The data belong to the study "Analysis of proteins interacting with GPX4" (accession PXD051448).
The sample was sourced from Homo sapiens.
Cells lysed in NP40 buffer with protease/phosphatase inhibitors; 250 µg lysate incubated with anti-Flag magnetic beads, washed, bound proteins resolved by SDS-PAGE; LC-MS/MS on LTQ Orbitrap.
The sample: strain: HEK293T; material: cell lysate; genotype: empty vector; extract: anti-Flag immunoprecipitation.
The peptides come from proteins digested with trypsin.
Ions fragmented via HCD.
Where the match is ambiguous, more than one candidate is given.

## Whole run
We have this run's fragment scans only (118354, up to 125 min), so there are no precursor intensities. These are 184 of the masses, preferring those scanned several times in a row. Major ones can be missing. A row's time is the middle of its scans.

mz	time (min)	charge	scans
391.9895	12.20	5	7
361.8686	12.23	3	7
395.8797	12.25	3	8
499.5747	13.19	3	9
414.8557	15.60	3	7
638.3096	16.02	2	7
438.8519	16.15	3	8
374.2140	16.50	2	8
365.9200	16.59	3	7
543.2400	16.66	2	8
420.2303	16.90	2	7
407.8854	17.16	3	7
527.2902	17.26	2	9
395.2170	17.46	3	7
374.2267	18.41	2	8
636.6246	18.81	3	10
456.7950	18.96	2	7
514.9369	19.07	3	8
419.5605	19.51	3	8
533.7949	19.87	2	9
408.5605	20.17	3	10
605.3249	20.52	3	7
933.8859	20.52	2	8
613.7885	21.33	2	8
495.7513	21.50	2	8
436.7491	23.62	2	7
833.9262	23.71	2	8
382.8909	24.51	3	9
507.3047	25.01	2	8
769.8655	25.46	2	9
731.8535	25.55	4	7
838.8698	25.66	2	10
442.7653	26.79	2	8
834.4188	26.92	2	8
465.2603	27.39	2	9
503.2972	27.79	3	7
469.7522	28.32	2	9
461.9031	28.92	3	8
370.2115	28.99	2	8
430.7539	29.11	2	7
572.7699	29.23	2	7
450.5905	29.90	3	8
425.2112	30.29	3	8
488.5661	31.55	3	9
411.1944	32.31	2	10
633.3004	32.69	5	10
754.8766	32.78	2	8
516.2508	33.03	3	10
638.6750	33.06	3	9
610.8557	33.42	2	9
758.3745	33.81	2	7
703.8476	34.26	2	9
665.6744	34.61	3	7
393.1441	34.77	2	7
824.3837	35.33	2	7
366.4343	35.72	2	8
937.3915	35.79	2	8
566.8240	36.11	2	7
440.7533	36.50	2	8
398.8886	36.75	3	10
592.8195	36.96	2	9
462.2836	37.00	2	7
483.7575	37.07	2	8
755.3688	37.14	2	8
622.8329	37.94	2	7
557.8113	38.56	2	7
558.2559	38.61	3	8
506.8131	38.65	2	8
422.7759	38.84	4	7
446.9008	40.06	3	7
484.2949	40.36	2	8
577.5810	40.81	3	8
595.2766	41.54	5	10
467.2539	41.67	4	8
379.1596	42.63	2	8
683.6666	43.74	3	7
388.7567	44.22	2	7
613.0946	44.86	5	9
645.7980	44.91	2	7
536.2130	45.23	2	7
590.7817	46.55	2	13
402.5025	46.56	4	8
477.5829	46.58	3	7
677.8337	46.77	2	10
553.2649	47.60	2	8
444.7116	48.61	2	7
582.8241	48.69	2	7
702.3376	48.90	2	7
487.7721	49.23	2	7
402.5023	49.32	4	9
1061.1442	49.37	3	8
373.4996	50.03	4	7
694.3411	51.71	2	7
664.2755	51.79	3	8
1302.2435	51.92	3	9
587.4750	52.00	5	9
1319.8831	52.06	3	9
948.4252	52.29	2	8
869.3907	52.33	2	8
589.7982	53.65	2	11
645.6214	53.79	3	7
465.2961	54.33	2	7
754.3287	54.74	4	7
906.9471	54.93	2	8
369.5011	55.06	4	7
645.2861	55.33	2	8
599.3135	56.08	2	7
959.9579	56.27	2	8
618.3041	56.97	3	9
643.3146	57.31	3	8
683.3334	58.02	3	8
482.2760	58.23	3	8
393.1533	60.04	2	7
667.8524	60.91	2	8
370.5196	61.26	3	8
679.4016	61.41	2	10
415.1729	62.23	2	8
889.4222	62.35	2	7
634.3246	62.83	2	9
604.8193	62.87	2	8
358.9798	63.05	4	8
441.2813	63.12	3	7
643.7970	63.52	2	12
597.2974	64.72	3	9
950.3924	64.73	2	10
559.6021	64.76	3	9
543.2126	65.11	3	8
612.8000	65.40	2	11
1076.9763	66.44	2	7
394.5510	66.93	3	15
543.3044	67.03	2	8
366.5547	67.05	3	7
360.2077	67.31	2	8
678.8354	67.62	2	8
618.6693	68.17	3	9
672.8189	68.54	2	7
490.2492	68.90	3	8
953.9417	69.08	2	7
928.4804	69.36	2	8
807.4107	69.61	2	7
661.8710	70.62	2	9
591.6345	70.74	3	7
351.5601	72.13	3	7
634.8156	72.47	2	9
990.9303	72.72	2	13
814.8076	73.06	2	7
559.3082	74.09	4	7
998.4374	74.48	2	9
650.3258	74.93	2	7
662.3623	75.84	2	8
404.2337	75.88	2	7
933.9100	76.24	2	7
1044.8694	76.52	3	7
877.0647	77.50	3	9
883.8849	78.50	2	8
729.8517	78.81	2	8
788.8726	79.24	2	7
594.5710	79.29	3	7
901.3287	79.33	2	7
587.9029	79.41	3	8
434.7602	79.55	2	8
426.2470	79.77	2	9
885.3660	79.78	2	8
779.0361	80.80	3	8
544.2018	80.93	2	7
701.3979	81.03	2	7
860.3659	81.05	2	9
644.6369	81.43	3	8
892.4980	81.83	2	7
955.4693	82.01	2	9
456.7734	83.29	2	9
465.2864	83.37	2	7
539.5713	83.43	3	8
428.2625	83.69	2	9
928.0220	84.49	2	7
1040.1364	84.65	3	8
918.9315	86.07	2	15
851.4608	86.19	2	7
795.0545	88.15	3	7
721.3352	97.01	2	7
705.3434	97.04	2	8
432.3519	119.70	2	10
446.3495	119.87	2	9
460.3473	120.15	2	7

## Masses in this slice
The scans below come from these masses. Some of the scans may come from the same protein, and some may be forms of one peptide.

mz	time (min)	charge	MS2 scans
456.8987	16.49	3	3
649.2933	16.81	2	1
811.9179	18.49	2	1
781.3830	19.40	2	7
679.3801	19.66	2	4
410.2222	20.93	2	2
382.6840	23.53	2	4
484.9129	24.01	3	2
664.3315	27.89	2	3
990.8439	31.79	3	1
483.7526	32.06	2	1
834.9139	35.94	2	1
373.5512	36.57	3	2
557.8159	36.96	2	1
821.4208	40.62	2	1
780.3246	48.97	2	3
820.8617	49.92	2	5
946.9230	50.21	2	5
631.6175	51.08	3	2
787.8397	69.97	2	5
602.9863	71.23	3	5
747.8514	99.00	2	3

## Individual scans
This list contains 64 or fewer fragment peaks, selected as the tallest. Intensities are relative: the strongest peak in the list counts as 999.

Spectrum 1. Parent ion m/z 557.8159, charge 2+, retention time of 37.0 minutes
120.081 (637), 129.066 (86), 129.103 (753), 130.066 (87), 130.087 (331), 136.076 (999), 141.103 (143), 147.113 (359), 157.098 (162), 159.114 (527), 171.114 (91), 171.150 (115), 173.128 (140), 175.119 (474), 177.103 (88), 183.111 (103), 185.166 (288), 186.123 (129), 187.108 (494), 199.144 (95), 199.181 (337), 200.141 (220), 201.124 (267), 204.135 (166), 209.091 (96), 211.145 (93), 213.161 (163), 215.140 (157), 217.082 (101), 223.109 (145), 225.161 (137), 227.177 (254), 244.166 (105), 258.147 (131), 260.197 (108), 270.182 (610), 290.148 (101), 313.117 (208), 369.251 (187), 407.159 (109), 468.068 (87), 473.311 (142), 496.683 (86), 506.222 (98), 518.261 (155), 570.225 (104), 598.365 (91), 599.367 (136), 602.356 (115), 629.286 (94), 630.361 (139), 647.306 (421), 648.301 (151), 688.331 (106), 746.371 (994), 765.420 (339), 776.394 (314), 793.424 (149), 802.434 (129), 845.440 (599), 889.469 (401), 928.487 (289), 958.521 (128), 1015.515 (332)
Ions assigned: {"175.12": "y1 +R", "290.15": "y2 +D", "518.26": "y4 +VE", "647.31": "y5 +E", "746.37": "y6 +V", "845.44": "y7 +V", "958.52": "y8 +I", "157.10": "b2 +GV", "270.18": "b3 +I", "369.25": "b4 +V", "629.29": "y5-H2O", "129.10": "a2"}
Suggested sequence: GVIVVEVEDR (fairly high)
Protein: Translational activator of cytochrome c oxidase 1 (TACO1, Q9BSH4)
Probably mixed in: VSYYENVIK, charge 2, m/z 557.80; its peaks: y1 147.11, b2 187.11, y2 260.20, y4 473.31, y5 602.36, y6 765.42, y7 928.49, y8 1015.52

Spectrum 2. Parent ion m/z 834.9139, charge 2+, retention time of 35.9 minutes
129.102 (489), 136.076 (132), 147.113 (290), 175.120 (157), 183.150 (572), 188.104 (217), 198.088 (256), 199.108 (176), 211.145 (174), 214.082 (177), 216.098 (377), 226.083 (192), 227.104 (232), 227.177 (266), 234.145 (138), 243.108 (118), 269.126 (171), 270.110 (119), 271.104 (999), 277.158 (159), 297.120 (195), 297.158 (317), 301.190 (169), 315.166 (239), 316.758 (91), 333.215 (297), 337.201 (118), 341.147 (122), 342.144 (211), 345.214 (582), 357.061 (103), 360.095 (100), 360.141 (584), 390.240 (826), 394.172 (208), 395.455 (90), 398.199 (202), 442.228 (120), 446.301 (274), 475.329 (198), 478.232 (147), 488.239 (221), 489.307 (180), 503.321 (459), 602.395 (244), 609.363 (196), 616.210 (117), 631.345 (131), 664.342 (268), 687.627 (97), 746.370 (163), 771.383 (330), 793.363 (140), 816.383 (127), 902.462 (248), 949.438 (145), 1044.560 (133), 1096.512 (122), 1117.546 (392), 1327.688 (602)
Ions assigned: {"147.11": "y1 +K", "345.21": "y3 +PT", "631.35": "y6 +TAN", "746.37": "y7 +D", "902.46": "y9 +GV", "1117.55": "y11 +SQ", "1327.69": "y13 +PI", "664.34": "y13^2+", "214.08": "b2 +[+27.9949]-AN", "271.10": "b3 +G", "342.14": "b4 +A", "129.10": "y1-H2O", "442.23": "y4-NH3", "243.11": "a3"}
Suggested sequence: [+27.9949]-ANGAPISQGVDTANPTK (fairly high)

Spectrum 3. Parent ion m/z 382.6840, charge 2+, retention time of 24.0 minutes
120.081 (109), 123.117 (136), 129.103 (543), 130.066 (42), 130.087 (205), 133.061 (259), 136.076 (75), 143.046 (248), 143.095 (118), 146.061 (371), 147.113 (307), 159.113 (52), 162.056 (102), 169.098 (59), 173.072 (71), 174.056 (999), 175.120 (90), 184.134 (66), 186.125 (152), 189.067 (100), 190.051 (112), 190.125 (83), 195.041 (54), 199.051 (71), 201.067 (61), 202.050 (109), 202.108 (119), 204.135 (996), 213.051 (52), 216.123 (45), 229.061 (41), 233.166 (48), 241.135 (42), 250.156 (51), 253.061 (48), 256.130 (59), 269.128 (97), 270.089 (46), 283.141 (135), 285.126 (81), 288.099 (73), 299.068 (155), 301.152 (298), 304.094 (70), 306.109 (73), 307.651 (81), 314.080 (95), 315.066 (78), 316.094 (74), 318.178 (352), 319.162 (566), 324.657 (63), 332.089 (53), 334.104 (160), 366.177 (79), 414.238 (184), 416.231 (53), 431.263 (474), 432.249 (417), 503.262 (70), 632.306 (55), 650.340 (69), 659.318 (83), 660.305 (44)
Ions assigned: {"147.11": "y1 +K", "318.18": "y3 +GN", "431.26": "y4 +I", "190.05": "b1 +[+42.0106]-M[+15.9949]", "334.10": "b3 +SG", "129.10": "y1-H2O", "130.09": "y1-NH3", "301.15": "y3-NH3", "414.24": "y4-NH3", "316.09": "b3-H2O", "162.06": "a1", "306.11": "a3"}
Suggested sequence: [+42.0106]-M[+15.9949]SGIGNK (low)
Protein: E3 ubiquitin-protein ligase BRE1A (RNF20, Q5VTR2), if the peptide is right

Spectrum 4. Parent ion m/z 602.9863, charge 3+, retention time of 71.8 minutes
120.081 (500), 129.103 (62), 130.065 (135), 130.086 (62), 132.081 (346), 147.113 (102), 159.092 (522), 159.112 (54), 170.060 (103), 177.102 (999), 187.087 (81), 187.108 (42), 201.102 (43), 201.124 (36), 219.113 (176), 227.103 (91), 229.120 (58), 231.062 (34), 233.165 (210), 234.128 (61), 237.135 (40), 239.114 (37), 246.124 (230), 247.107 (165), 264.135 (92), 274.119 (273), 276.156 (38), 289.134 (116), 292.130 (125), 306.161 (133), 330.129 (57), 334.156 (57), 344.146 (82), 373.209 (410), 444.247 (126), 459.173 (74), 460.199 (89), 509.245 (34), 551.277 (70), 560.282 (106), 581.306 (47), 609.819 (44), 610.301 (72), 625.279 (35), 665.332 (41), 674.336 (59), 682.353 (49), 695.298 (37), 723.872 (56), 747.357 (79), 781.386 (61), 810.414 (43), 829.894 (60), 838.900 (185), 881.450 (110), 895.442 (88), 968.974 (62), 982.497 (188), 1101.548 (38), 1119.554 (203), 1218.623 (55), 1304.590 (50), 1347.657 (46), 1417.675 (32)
Ions assigned: {"147.11": "y1 +K", "276.16": "y2 +E", "1119.55": "y9", "560.28": "y9^2+", "1347.66": "y11 +DI", "674.34": "y11^2+", "201.12": "b2 +LS", "829.89": "b14^2+", "129.10": "y1-H2O", "130.09": "y1-NH3", "1101.55": "y9-H2O", "551.28": "y9-H2O^2+"}
Suggested sequence: LSKEDIERMVQEAEK as its M+2 isotope (low)
Protein: Heat shock cognate 71 kDa protein (HSPA8, P11142), if the peptide is right

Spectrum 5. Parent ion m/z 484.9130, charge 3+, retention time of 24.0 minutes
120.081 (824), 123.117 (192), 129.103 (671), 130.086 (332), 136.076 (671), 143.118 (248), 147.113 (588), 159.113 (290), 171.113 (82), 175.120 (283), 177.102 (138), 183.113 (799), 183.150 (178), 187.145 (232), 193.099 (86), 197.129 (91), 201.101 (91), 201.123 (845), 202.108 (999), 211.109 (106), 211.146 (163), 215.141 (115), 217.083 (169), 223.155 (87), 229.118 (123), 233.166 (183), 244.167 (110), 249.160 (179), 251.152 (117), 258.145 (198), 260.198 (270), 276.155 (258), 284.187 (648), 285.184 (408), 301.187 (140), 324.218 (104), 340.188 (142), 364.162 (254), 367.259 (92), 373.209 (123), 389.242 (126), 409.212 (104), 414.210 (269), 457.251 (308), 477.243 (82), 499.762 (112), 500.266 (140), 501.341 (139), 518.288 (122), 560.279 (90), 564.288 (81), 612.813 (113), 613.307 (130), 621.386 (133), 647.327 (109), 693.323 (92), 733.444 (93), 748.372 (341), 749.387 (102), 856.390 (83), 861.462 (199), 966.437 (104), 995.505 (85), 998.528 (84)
Ions assigned: {"147.11": "y1 +K", "260.20": "y2 +L", "389.24": "y3 +E", "518.29": "y4 +E", "647.33": "y5 +E", "748.37": "y6 +T", "861.46": "y7 +I", "998.53": "y8 +H", "499.76": "y8^2+", "564.29": "y9^2+ +E", "612.81": "y10^2+ +P", "229.12": "b2 +EV", "129.10": "y1-H2O", "130.09": "y1-NH3", "500.27": "y4-H2O", "211.11": "b2-H2O", "201.12": "a2", "364.16": "int(PEH)"}
Suggested sequence: EVPEHITEEELK (high)
Protein: tRNA methyltransferase 10 homolog C (TRMT10C, Q7L0Y3)

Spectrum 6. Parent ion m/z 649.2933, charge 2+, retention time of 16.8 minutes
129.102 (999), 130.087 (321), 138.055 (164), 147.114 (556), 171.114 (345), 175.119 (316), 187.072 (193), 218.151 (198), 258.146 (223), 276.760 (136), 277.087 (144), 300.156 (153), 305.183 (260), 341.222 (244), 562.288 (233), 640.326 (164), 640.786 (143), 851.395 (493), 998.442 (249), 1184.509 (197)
Ions assigned: {"147.11": "y1 +K", "218.15": "y2 +A", "305.18": "y3 +S", "562.29": "y5 +EQ", "851.40": "y7 +W[+15.9949]S", "998.44": "y8 +M[+15.9949]", "1184.51": "y10 +GE", "171.11": "b2 +LG", "300.16": "b3 +E", "129.10": "y1-H2O", "130.09": "y1-NH3", "640.79": "parent-NH3^2+", "187.07": "int(GE)", "277.09": "int(EM[+15.9949])"}
Suggested sequence: LGEM[+15.9949]W[+15.9949]SEQSAK (medium)
Protein: High mobility group protein B2 (HMGB2, P26583), if the peptide is right

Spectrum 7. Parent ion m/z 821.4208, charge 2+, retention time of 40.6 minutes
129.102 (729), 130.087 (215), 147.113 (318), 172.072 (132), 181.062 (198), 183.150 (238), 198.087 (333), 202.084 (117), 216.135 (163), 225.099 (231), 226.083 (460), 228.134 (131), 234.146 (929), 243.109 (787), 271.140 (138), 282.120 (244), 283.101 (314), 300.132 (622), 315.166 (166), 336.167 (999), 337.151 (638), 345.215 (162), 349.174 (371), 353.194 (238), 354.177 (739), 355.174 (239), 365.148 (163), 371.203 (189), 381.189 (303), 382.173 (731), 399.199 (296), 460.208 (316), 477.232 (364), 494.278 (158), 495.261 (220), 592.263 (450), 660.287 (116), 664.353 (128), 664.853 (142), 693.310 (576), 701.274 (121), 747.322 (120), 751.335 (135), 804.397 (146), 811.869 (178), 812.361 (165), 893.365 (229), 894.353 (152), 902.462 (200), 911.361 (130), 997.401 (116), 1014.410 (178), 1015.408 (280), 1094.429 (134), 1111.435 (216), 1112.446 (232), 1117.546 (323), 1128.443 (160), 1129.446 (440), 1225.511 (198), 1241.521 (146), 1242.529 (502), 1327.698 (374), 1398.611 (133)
Ions assigned: {"147.11": "y1 +K", "234.15": "y2 +S", "243.11": "b3 +GAN", "300.13": "b4 +G", "399.20": "b5 +V", "129.10": "y1-H2O", "130.09": "y1-NH3", "216.14": "y2-H2O", "225.10": "b3-H2O", "226.08": "b3-NH3", "282.12": "b4-H2O", "283.10": "b4-NH3", "381.19": "b5-H2O", "382.17": "b5-NH3", "494.28": "b6-H2O", "495.26": "b6-NH3", "371.20": "a5", "271.14": "int(NGV)"}
Suggested sequence: GANGVIIYNYQGTGSK (fairly high)
Protein: RING finger protein 148 (RNF148, Q8N7C7)

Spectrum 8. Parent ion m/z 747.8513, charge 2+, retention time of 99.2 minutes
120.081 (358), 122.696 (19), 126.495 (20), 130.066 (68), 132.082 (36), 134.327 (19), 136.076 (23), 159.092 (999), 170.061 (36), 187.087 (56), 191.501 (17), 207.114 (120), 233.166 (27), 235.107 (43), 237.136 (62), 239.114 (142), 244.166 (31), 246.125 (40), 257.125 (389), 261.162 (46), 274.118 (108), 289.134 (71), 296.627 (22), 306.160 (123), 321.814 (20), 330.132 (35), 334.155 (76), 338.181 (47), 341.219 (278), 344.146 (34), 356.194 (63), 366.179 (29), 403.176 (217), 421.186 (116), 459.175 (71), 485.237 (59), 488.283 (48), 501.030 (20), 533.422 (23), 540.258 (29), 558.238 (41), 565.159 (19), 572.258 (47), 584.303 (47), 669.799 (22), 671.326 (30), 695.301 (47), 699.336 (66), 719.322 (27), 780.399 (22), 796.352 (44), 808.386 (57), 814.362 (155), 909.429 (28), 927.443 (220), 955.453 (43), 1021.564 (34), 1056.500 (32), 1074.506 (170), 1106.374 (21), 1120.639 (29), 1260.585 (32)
Ions assigned: {"257.13": "y2 +HT", "356.19": "y3 +V", "485.24": "y4 +E", "584.30": "y5 +V", "699.34": "y6 +D", "814.36": "y7 +D", "927.44": "y8 +I", "1074.51": "y9 +F", "1260.59": "y10 +W", "235.11": "b2 +FS", "421.19": "b3 +W", "796.35": "b6 +FID", "239.11": "y2-H2O", "338.18": "y3-H2O", "909.43": "y8-H2O", "1056.50": "y9-H2O", "403.18": "b3-H2O", "207.11": "a2", "233.17": "int(FI-CO)", "237.14": "int(VH)", "246.13": "int(SW-CO)", "261.16": "int(FI)", "274.12": "int(SW)", "306.16": "int(WF-CO)", "330.13": "int(DDV)", "334.16": "int(WF)", "344.15": "int(IDD)", "366.18": "int(EVH)", "459.18": "int(DDVE)", "120.08": "imm(F)", "159.09": "imm(W)"}
Suggested sequence: FSWFIDDVEVHT (high)

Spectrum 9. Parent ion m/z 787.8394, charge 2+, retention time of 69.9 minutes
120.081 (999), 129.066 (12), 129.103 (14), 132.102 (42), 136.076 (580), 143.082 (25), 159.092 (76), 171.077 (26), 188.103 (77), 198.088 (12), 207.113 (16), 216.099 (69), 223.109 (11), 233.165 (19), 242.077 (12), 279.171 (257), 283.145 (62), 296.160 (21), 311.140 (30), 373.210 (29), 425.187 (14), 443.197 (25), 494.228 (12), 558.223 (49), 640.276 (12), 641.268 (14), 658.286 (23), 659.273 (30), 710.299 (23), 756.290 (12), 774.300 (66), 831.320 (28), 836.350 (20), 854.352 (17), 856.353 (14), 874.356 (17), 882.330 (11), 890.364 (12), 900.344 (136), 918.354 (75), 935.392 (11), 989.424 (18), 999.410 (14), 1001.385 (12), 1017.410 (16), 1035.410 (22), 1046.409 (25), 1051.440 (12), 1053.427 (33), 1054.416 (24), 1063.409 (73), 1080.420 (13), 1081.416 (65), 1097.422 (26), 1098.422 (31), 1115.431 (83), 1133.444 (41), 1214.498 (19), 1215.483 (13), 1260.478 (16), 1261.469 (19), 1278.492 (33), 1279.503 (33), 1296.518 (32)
Ions assigned: {"132.10": "y1 +L", "279.17": "y2 +F", "216.10": "b2 +NT", "658.29": "b6", "874.36": "b8 +DT", "1046.41": "b10 +DG", "1133.44": "b11 +S", "1296.52": "b12 +Y", "198.09": "b2-H2O", "494.23": "b5-NH3", "640.28": "b6-H2O", "641.27": "b6-NH3", "756.29": "b7-NH3", "856.35": "b8-H2O", "1115.43": "b11-H2O", "1278.49": "b12-H2O", "188.10": "a2", "283.15": "int(YF-CO)", "296.16": "int(TPP)", "311.14": "int(YF)", "443.20": "int(PPTM[+15.9949])", "558.22": "int(PPTM[+15.9949]D)", "659.27": "int(PPTM[+15.9949]DT)", "120.08": "imm(F)", "136.08": "imm(Y)", "1279.50": "b12-H2O M+1"}
Suggested sequence: NTPPTM[+15.9949]DTDGSYFL (fairly high) / NTP[+15.9949]PTMDTDGSYFL (very low)
Positional isomers that this scan does not fully resolve.

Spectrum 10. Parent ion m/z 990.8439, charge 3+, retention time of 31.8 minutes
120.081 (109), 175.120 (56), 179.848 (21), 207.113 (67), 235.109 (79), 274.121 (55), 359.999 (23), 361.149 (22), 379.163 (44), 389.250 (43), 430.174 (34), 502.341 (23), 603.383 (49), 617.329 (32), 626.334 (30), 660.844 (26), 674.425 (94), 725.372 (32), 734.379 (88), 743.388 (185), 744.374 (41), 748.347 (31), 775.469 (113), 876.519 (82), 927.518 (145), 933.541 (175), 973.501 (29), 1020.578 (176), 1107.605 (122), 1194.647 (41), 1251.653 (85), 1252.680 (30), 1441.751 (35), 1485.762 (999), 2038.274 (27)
Ions assigned: {"175.12": "y1 +R", "1251.65": "y22^2+", "1441.75": "y25^2+ +HSR", "617.33": "b11^2+", "120.08": "imm(F)"}
Suggested sequence: SHSRGREGLRPPWSELDVGALYPFSR as its M+1 isotope (very low)

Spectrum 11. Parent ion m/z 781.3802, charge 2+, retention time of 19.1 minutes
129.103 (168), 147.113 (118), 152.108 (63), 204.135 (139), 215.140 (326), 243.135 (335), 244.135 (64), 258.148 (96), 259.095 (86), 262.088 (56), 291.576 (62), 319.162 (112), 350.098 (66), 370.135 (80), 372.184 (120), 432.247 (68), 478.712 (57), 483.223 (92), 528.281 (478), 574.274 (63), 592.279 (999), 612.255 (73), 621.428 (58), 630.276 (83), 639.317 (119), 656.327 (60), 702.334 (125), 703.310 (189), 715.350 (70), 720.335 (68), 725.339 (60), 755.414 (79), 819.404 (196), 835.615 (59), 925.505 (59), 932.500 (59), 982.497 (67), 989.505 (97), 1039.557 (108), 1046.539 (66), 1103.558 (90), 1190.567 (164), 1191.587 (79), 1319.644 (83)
Ions assigned: {"147.11": "y1 +K", "592.28": "y6", "720.34": "y7 +Q", "819.40": "y8 +V", "932.50": "y9 +L", "989.51": "y10 +G", "1046.54": "y11 +G", "1103.56": "y12 +G", "1190.57": "y13 +S", "1319.64": "y14 +E", "243.14": "b2 +LE", "372.18": "b3 +E", "630.28": "b7", "129.10": "y1-H2O", "528.28": "y6-CH4SO", "574.27": "y6-H2O", "702.33": "y7-H2O", "703.31": "y7-NH3", "1039.56": "y12-CH4SO", "612.26": "b7-H2O", "725.34": "b8-H2O", "215.14": "a2", "259.10": "int(EE)"}
Suggested sequence: LEESGGGLVQPGGSM[+15.9949]K (fairly high)

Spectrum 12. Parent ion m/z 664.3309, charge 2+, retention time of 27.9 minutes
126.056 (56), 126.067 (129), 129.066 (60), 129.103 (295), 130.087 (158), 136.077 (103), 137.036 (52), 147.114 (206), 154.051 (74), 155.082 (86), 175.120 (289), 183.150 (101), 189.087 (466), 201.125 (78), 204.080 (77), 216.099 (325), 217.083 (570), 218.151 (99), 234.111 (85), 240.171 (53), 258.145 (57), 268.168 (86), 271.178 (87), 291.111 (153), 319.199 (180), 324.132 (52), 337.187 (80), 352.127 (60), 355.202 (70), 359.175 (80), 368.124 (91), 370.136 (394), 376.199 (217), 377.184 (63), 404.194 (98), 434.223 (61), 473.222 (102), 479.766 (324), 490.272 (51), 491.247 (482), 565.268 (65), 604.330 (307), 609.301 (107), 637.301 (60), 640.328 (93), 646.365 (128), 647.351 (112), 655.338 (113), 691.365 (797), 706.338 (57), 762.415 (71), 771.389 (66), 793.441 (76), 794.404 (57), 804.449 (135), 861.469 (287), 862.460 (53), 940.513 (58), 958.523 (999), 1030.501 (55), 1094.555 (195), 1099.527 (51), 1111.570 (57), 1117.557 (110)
Ions assigned: {"147.11": "y1 +K", "218.15": "y2 +A", "319.20": "y3 +T", "434.22": "y4 +D", "491.25": "y5 +G", "604.33": "y6 +I", "691.37": "y7 +S", "804.45": "y8 +L", "861.47": "y9 +G", "958.52": "y10 +P", "479.77": "y10^2+", "1111.57": "y11 +H[+15.9949]", "217.08": "b2 +SE", "370.14": "b3 +H[+15.9949]", "637.30": "b6 +PGL", "129.10": "y1-H2O", "130.09": "y1-NH3", "201.13": "y2-NH3", "940.51": "y10-H2O", "1094.56": "y11-NH3", "352.13": "b3-H2O", "189.09": "a2", "609.30": "a6", "155.08": "int(PG)", "258.15": "int(GLS)", "268.17": "int(PGL)", "355.20": "int(PGLS)"}
Suggested sequence: SEH[+15.9949]PGLSIGDTAK (fairly high)
Protein: High mobility group protein B2 (HMGB2, P26583)

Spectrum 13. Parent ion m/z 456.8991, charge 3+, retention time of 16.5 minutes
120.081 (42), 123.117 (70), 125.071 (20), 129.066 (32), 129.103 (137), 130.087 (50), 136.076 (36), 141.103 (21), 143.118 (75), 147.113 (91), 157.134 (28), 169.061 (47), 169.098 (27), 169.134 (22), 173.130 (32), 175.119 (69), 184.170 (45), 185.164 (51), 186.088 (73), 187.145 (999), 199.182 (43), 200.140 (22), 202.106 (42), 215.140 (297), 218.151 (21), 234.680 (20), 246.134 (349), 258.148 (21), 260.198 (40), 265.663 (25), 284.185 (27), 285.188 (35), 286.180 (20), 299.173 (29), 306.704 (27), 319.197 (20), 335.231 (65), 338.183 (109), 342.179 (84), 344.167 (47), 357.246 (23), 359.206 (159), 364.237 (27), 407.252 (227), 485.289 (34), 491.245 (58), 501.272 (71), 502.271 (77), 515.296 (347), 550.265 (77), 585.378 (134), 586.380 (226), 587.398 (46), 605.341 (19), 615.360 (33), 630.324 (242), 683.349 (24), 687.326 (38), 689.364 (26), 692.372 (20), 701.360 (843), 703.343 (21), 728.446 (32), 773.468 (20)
Ions assigned: {"147.11": "y1 +K", "218.15": "y2 +A", "319.20": "y3 +T", "491.25": "y5 +GD", "129.10": "y1-H2O", "130.09": "y1-NH3", "200.14": "y2-H2O"}
Suggested sequence: [+57.0215]-SEHPGLSIGDTAK (very low) / SEH[+57.0215]PGLSIGDTAK (very low)
Positional isomers that this scan does not fully resolve.
Protein: High mobility group protein B2 (HMGB2, P26583), if the peptide is right

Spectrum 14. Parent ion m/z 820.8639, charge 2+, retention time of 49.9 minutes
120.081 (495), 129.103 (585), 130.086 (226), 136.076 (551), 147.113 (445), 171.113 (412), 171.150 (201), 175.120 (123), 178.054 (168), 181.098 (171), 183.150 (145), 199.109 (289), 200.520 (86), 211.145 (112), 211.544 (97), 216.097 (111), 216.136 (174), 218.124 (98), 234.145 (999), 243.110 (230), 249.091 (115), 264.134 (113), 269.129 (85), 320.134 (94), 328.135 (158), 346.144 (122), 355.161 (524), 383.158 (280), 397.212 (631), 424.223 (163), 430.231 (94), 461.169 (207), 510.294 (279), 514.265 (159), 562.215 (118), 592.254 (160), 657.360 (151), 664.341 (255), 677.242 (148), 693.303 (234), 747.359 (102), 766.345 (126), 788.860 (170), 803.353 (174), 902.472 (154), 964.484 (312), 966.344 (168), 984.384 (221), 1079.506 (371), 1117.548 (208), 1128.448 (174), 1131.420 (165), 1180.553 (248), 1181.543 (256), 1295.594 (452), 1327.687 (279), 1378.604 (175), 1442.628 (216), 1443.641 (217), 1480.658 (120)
Ions assigned: {"147.11": "y1 +K", "234.15": "y2 +S", "397.21": "y3 +Y", "510.29": "y4 +L", "657.36": "y5 +F", "964.48": "y8 +GSY", "1079.51": "y9 +D", "1180.55": "y10 +T", "1295.59": "y11 +D", "1442.63": "y12 +M[+15.9949]", "199.11": "b2 +PT", "346.14": "b3 +M[+15.9949]", "461.17": "b4 +D", "562.22": "b5 +T", "677.24": "b6 +D", "1131.42": "b10", "129.10": "y1-H2O", "130.09": "y1-NH3", "216.14": "y2-H2O", "181.10": "b2-H2O", "328.14": "b3-H2O", "966.34": "b9-H2O", "171.11": "a2", "788.86": "parent-CH4SO^2+", "249.09": "int(TM[+15.9949])", "424.22": "int(YFL)", "120.08": "imm(F)", "136.08": "imm(Y)", "1443.64": "y12 M+1"}
Suggested sequence: PTM[+15.9949]DTDGSYFLYSK (high)

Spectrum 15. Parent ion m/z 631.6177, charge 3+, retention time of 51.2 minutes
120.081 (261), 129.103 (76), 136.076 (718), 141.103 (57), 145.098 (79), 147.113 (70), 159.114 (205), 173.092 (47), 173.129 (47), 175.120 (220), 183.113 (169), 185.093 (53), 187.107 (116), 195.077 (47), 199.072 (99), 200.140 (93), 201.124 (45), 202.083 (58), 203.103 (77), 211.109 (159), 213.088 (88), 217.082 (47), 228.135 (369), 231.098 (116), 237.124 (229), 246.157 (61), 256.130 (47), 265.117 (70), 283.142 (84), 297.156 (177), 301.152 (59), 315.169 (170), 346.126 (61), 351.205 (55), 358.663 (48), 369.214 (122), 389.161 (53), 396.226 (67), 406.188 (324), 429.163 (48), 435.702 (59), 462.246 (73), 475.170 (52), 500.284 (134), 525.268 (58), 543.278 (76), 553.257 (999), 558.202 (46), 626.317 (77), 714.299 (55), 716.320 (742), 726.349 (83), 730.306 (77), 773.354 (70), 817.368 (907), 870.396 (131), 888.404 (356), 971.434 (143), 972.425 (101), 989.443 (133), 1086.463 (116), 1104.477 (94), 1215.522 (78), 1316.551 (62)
Ions assigned: {"175.12": "y1 +R", "246.16": "y2 +A", "406.19": "y3 +C[+57.0215]", "228.14": "b2 +LN", "315.17": "b3 +S", "543.28": "b5 +VT[+27.9949]", "888.40": "b8 +TED", "989.44": "b9 +T", "389.16": "y3-NH3", "211.11": "b2-NH3", "297.16": "b3-H2O", "396.23": "b4-H2O", "525.27": "b5-H2O", "626.32": "b6-H2O", "971.43": "b9-H2O", "972.43": "b9-NH3", "200.14": "a2", "283.14": "int(NSV-H2O)", "301.15": "int(NSV)", "346.13": "int(TED)", "475.17": "int(T[+27.9949]TED)", "558.20": "int(YYC[+57.0215]A)", "136.08": "imm(Y)"}
Suggested sequence: LNSVT[+27.9949]TEDTATYYC[+57.0215]AR (fairly high)

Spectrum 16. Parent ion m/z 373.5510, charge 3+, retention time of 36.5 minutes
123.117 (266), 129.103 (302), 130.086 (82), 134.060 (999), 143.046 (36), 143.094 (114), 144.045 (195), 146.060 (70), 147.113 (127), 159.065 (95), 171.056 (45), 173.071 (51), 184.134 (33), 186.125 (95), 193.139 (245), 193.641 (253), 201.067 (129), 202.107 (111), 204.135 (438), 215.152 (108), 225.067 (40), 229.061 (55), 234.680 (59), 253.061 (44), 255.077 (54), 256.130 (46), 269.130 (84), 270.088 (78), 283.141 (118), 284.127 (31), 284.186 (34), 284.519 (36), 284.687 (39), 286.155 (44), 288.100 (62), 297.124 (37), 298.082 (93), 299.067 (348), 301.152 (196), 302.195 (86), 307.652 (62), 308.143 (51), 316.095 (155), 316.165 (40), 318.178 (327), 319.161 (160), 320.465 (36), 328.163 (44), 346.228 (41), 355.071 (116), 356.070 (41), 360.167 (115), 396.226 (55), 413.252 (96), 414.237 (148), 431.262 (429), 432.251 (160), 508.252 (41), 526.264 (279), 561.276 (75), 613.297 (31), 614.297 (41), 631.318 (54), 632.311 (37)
Ions assigned: {"147.11": "y1 +K", "204.14": "y2 +G", "561.28": "b4", "632.31": "b5 +A", "129.10": "y1-H2O", "130.09": "y1-NH3", "186.13": "y2-H2O", "614.30": "b5-H2O", "307.65": "b5-H2O^2+", "283.14": "a2", "396.23": "a3"}
Suggested sequence: FYIHAIGIGK (medium)
Protein: Serine protease FAM111A (FAM111A, Q96PZ2), if the peptide is right

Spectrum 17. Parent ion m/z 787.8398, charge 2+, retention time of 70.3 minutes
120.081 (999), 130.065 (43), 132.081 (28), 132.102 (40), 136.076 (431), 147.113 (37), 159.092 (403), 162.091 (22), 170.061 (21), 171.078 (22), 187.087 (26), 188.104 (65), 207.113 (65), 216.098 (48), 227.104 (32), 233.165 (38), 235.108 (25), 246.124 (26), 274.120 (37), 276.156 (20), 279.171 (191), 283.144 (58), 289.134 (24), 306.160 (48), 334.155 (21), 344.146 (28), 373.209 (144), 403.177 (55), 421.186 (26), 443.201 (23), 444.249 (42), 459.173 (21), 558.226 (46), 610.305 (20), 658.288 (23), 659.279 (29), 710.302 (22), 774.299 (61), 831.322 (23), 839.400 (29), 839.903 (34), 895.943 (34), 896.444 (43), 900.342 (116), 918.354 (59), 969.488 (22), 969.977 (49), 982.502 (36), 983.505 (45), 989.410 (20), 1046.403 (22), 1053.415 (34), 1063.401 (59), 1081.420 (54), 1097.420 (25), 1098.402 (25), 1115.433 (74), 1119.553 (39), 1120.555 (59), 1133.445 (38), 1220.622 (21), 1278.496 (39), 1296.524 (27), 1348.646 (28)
The same precursor as scan 9 and at about the same time. The peaks in common include that scan's b2, b6, b10, b11, y1 and y2.
Ions assigned: {"132.10": "y1 +L", "279.17": "y2 +F", "216.10": "b2 +NT", "658.29": "b6", "1046.40": "b10", "1133.45": "b11 +S", "1115.43": "b11-H2O", "1278.50": "b12-H2O", "188.10": "a2", "558.23": "int(PPTM[+15.9949]D)", "120.08": "imm(F)", "136.08": "imm(Y)"}
Suggested sequence: NTPPTM[+15.9949]DTDGSYFL (medium) / NTP[+15.9949]PTMDTDGSYFL (very low) / NTPP[+15.9949]TMDTDGSYFL (very low)
Positional isomers that this scan does not fully resolve.

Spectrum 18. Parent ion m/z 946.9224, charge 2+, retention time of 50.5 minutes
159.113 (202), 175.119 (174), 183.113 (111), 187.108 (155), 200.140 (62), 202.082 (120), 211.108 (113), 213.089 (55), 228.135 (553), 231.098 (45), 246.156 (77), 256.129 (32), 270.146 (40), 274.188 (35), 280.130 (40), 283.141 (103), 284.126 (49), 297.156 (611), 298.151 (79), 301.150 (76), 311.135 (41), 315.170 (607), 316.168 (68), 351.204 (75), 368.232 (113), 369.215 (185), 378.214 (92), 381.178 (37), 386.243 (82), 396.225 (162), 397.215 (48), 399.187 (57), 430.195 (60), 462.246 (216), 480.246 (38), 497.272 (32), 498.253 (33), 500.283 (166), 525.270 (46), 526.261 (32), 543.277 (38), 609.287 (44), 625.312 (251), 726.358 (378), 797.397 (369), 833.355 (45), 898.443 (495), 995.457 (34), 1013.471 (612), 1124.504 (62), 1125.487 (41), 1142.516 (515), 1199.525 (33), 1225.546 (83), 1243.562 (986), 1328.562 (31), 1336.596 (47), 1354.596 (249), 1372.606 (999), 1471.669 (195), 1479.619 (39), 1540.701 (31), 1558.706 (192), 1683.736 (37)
Ions assigned: {"175.12": "y1 +R", "246.16": "y2 +A", "833.36": "y6", "1479.62": "y12", "228.14": "b2 +LN", "315.17": "b3 +S", "543.28": "b5 +VT[+27.9949]", "211.11": "b2-NH3", "297.16": "b3-H2O", "396.23": "b4-H2O", "525.27": "b5-H2O", "200.14": "a2", "283.14": "int(NSV-H2O)", "301.15": "int(NSV)", "430.20": "int(NSVT[+27.9949])"}
Suggested sequence: LNSVT[+27.9949]TEDTATYYC[+57.0215]AR (very low)

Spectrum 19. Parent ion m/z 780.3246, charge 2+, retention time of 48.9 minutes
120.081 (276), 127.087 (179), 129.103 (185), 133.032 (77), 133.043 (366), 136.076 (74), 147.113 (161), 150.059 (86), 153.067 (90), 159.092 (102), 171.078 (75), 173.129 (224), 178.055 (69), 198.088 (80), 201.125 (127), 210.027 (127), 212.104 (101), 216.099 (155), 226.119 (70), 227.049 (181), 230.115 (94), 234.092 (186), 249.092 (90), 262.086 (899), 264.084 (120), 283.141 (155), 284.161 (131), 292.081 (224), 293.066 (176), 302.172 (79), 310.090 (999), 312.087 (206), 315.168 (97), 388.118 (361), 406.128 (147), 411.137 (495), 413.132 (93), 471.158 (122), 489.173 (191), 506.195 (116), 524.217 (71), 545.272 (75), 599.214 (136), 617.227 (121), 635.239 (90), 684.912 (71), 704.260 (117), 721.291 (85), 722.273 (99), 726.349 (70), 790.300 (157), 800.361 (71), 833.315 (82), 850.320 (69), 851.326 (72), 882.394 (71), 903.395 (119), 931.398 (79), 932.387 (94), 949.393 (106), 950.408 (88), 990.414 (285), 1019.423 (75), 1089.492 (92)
Ions assigned: {"150.06": "y1 +M", "310.09": "y2 +C[+57.0215]", "411.14": "y3 +T", "524.22": "y4 +I", "406.13": "b3 +EEM[+15.9949]", "635.24": "b5 +TQ", "722.27": "b6 +S", "850.32": "b7 +Q", "949.39": "b8 +V", "292.08": "y2-H2O", "388.12": "b3-H2O", "489.17": "b4-H2O", "617.23": "b5-H2O", "704.26": "b6-H2O", "284.16": "int(SIT-H2O)", "302.17": "int(SIT)", "315.17": "int(SQV)", "506.20": "int(EM[+15.9949]TQ)", "133.04": "imm(C(cam))", "851.33": "b7 M+1"}
Suggested sequence: EEM[+15.9949]TQSQVSITC[+57.0215]M (high)

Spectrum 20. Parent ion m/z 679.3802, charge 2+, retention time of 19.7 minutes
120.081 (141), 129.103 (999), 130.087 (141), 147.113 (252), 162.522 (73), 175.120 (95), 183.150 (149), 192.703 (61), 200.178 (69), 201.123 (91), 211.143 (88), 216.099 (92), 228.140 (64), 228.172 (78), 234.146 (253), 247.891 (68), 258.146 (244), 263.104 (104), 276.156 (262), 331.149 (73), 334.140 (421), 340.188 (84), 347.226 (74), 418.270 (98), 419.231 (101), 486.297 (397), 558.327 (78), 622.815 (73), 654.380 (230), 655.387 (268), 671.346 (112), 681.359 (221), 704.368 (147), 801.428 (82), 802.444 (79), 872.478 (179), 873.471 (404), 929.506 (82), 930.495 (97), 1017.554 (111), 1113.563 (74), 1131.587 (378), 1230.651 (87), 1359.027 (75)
Ions assigned: {"147.11": "y1 +K", "276.16": "y2 +E", "486.30": "y4 +PI", "654.38": "y6 +PA", "929.51": "y9 +GAF", "228.17": "b2 +KV", "704.37": "b7", "801.43": "b8 +P", "872.48": "b9 +A", "129.10": "y1-H2O", "130.09": "y1-NH3", "258.15": "y2-H2O", "1113.56": "y11-NH3", "211.14": "b2-NH3", "200.18": "a2", "216.10": "int(SGA)", "340.19": "int(PIE)", "120.08": "imm(F)"}
Suggested sequence: KVNSGAFPAPIEK (high)

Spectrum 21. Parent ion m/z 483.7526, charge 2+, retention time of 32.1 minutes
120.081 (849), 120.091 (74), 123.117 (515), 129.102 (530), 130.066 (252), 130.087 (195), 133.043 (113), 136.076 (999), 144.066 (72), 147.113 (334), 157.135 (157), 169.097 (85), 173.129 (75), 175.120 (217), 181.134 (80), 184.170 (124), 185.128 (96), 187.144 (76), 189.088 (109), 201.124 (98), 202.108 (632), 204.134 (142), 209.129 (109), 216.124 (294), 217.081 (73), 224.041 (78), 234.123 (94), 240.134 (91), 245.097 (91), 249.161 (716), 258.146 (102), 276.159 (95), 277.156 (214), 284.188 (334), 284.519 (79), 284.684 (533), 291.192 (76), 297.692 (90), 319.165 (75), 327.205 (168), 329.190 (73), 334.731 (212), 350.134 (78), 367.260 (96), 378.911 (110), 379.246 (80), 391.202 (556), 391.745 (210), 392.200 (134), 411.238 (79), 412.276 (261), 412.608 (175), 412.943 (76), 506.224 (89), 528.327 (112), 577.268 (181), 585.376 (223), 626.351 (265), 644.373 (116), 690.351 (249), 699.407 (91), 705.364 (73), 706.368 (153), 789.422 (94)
Ions assigned: {"147.11": "y1 +K", "391.20": "y3 +PM[+15.9949]", "506.22": "y4 +D", "577.27": "y5 +A", "690.35": "y6 +L", "277.16": "b2 +LY", "129.10": "y1-H2O", "130.09": "y1-NH3", "327.21": "y3-CH4SO", "626.35": "y6-CH4SO", "789.42": "y7-CH4SO", "249.16": "a2", "136.08": "imm(Y)"}
Suggested sequence: LYLADPM[+15.9949]K (medium) / LYLADP[+15.9949]MK (very low)
Positional isomers that this scan does not fully resolve.
Protein: Signal recognition particle 9 kDa protein (SRP9, P49458), if the peptide is right

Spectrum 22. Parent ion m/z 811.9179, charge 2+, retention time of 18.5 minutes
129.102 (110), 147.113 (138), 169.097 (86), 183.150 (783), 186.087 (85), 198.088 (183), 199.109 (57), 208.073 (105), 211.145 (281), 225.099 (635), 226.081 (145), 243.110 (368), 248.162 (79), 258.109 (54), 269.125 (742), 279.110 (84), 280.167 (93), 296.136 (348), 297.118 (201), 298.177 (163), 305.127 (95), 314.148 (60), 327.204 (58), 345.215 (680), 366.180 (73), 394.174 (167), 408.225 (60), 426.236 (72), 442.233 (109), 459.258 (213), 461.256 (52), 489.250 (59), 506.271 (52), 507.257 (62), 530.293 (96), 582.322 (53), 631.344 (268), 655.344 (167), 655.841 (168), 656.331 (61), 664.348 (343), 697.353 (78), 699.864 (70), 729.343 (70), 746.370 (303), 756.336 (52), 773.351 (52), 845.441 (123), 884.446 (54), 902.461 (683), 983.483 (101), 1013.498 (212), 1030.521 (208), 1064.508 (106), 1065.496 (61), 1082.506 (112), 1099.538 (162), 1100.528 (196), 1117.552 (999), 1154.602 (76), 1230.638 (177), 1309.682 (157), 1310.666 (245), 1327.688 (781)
Ions assigned: no ion series assigned
Suggested sequence: unidentified

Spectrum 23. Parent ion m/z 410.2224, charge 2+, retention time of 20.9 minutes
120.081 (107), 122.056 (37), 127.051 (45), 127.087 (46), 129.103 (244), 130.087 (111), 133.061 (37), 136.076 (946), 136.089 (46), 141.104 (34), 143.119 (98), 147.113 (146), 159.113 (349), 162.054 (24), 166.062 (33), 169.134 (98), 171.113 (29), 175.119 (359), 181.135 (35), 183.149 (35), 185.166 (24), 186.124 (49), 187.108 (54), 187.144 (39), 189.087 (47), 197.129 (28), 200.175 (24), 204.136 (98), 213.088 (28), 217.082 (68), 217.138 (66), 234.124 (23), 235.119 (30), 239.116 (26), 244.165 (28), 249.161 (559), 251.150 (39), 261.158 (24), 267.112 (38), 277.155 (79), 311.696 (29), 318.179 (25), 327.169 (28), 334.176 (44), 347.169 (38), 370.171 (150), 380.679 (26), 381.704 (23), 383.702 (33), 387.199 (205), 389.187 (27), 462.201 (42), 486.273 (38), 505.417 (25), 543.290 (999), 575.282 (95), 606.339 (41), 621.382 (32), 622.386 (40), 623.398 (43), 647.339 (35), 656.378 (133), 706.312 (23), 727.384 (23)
Ions assigned: {"175.12": "y1 +R", "387.20": "y3 +PD", "486.27": "y4 +V", "543.29": "y5 +G", "656.38": "y6 +I", "277.16": "b2 +YI", "334.18": "b3 +G", "370.17": "y3-NH3", "249.16": "a2", "143.12": "int(IG-CO)", "169.13": "int(VP-CO)", "171.11": "int(IG)", "197.13": "int(VP)", "213.09": "int(PD)", "136.08": "imm(Y)"}
Suggested sequence: YIGVPDR (high)

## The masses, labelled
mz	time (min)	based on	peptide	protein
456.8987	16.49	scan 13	[+57.0215]-SEHPGLSIGDTAK (only a guess)	HMGB2, if the peptide is right
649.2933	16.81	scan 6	LGEM[+15.9949]W[+15.9949]SEQSAK (uncertain)	HMGB2, if the peptide is right
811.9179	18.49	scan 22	unassigned	-
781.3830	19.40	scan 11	LEESGGGLVQPGGSM[+15.9949]K	-
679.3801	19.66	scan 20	KVNSGAFPAPIEK	-
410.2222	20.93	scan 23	YIGVPDR	-
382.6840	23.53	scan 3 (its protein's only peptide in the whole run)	[+42.0106]-M[+15.9949]SGIGNK (uncertain)	RNF20, if the peptide is right (rests on one peptide)
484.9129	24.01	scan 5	EVPEHITEEELK	TRMT10C
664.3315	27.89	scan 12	SEH[+15.9949]PGLSIGDTAK	HMGB2
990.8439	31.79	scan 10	SHSRGREGLRPPWSELDVGALYPFSR as its M+1 isotope (only a guess)	-
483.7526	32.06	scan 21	LYLADPM[+15.9949]K (uncertain)	SRP9, if the peptide is right
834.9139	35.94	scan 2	[+27.9949]-ANGAPISQGVDTANPTK	-
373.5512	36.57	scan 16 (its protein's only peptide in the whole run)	FYIHAIGIGK (uncertain)	FAM111A, if the peptide is right (rests on one peptide)
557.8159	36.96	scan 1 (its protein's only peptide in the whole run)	GVIVVEVEDR	TACO1 (rests on one peptide)
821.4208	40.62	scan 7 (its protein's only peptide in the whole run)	GANGVIIYNYQGTGSK	RNF148 (rests on one peptide)
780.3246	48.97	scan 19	EEM[+15.9949]TQSQVSITC[+57.0215]M	-
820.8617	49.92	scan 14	PTM[+15.9949]DTDGSYFLYSK	-
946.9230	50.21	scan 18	LNSVT[+27.9949]TEDTATYYC[+57.0215]AR (only a guess)	-
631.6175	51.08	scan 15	LNSVT[+27.9949]TEDTATYYC[+57.0215]AR	-
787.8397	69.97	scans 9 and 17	NTPPTM[+15.9949]DTDGSYFL (site uncertain)	-
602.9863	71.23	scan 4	LSKEDIERMVQEAEK as its M+2 isotope (only a guess)	HSPA8, if the peptide is right
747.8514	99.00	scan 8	FSWFIDDVEVHT	-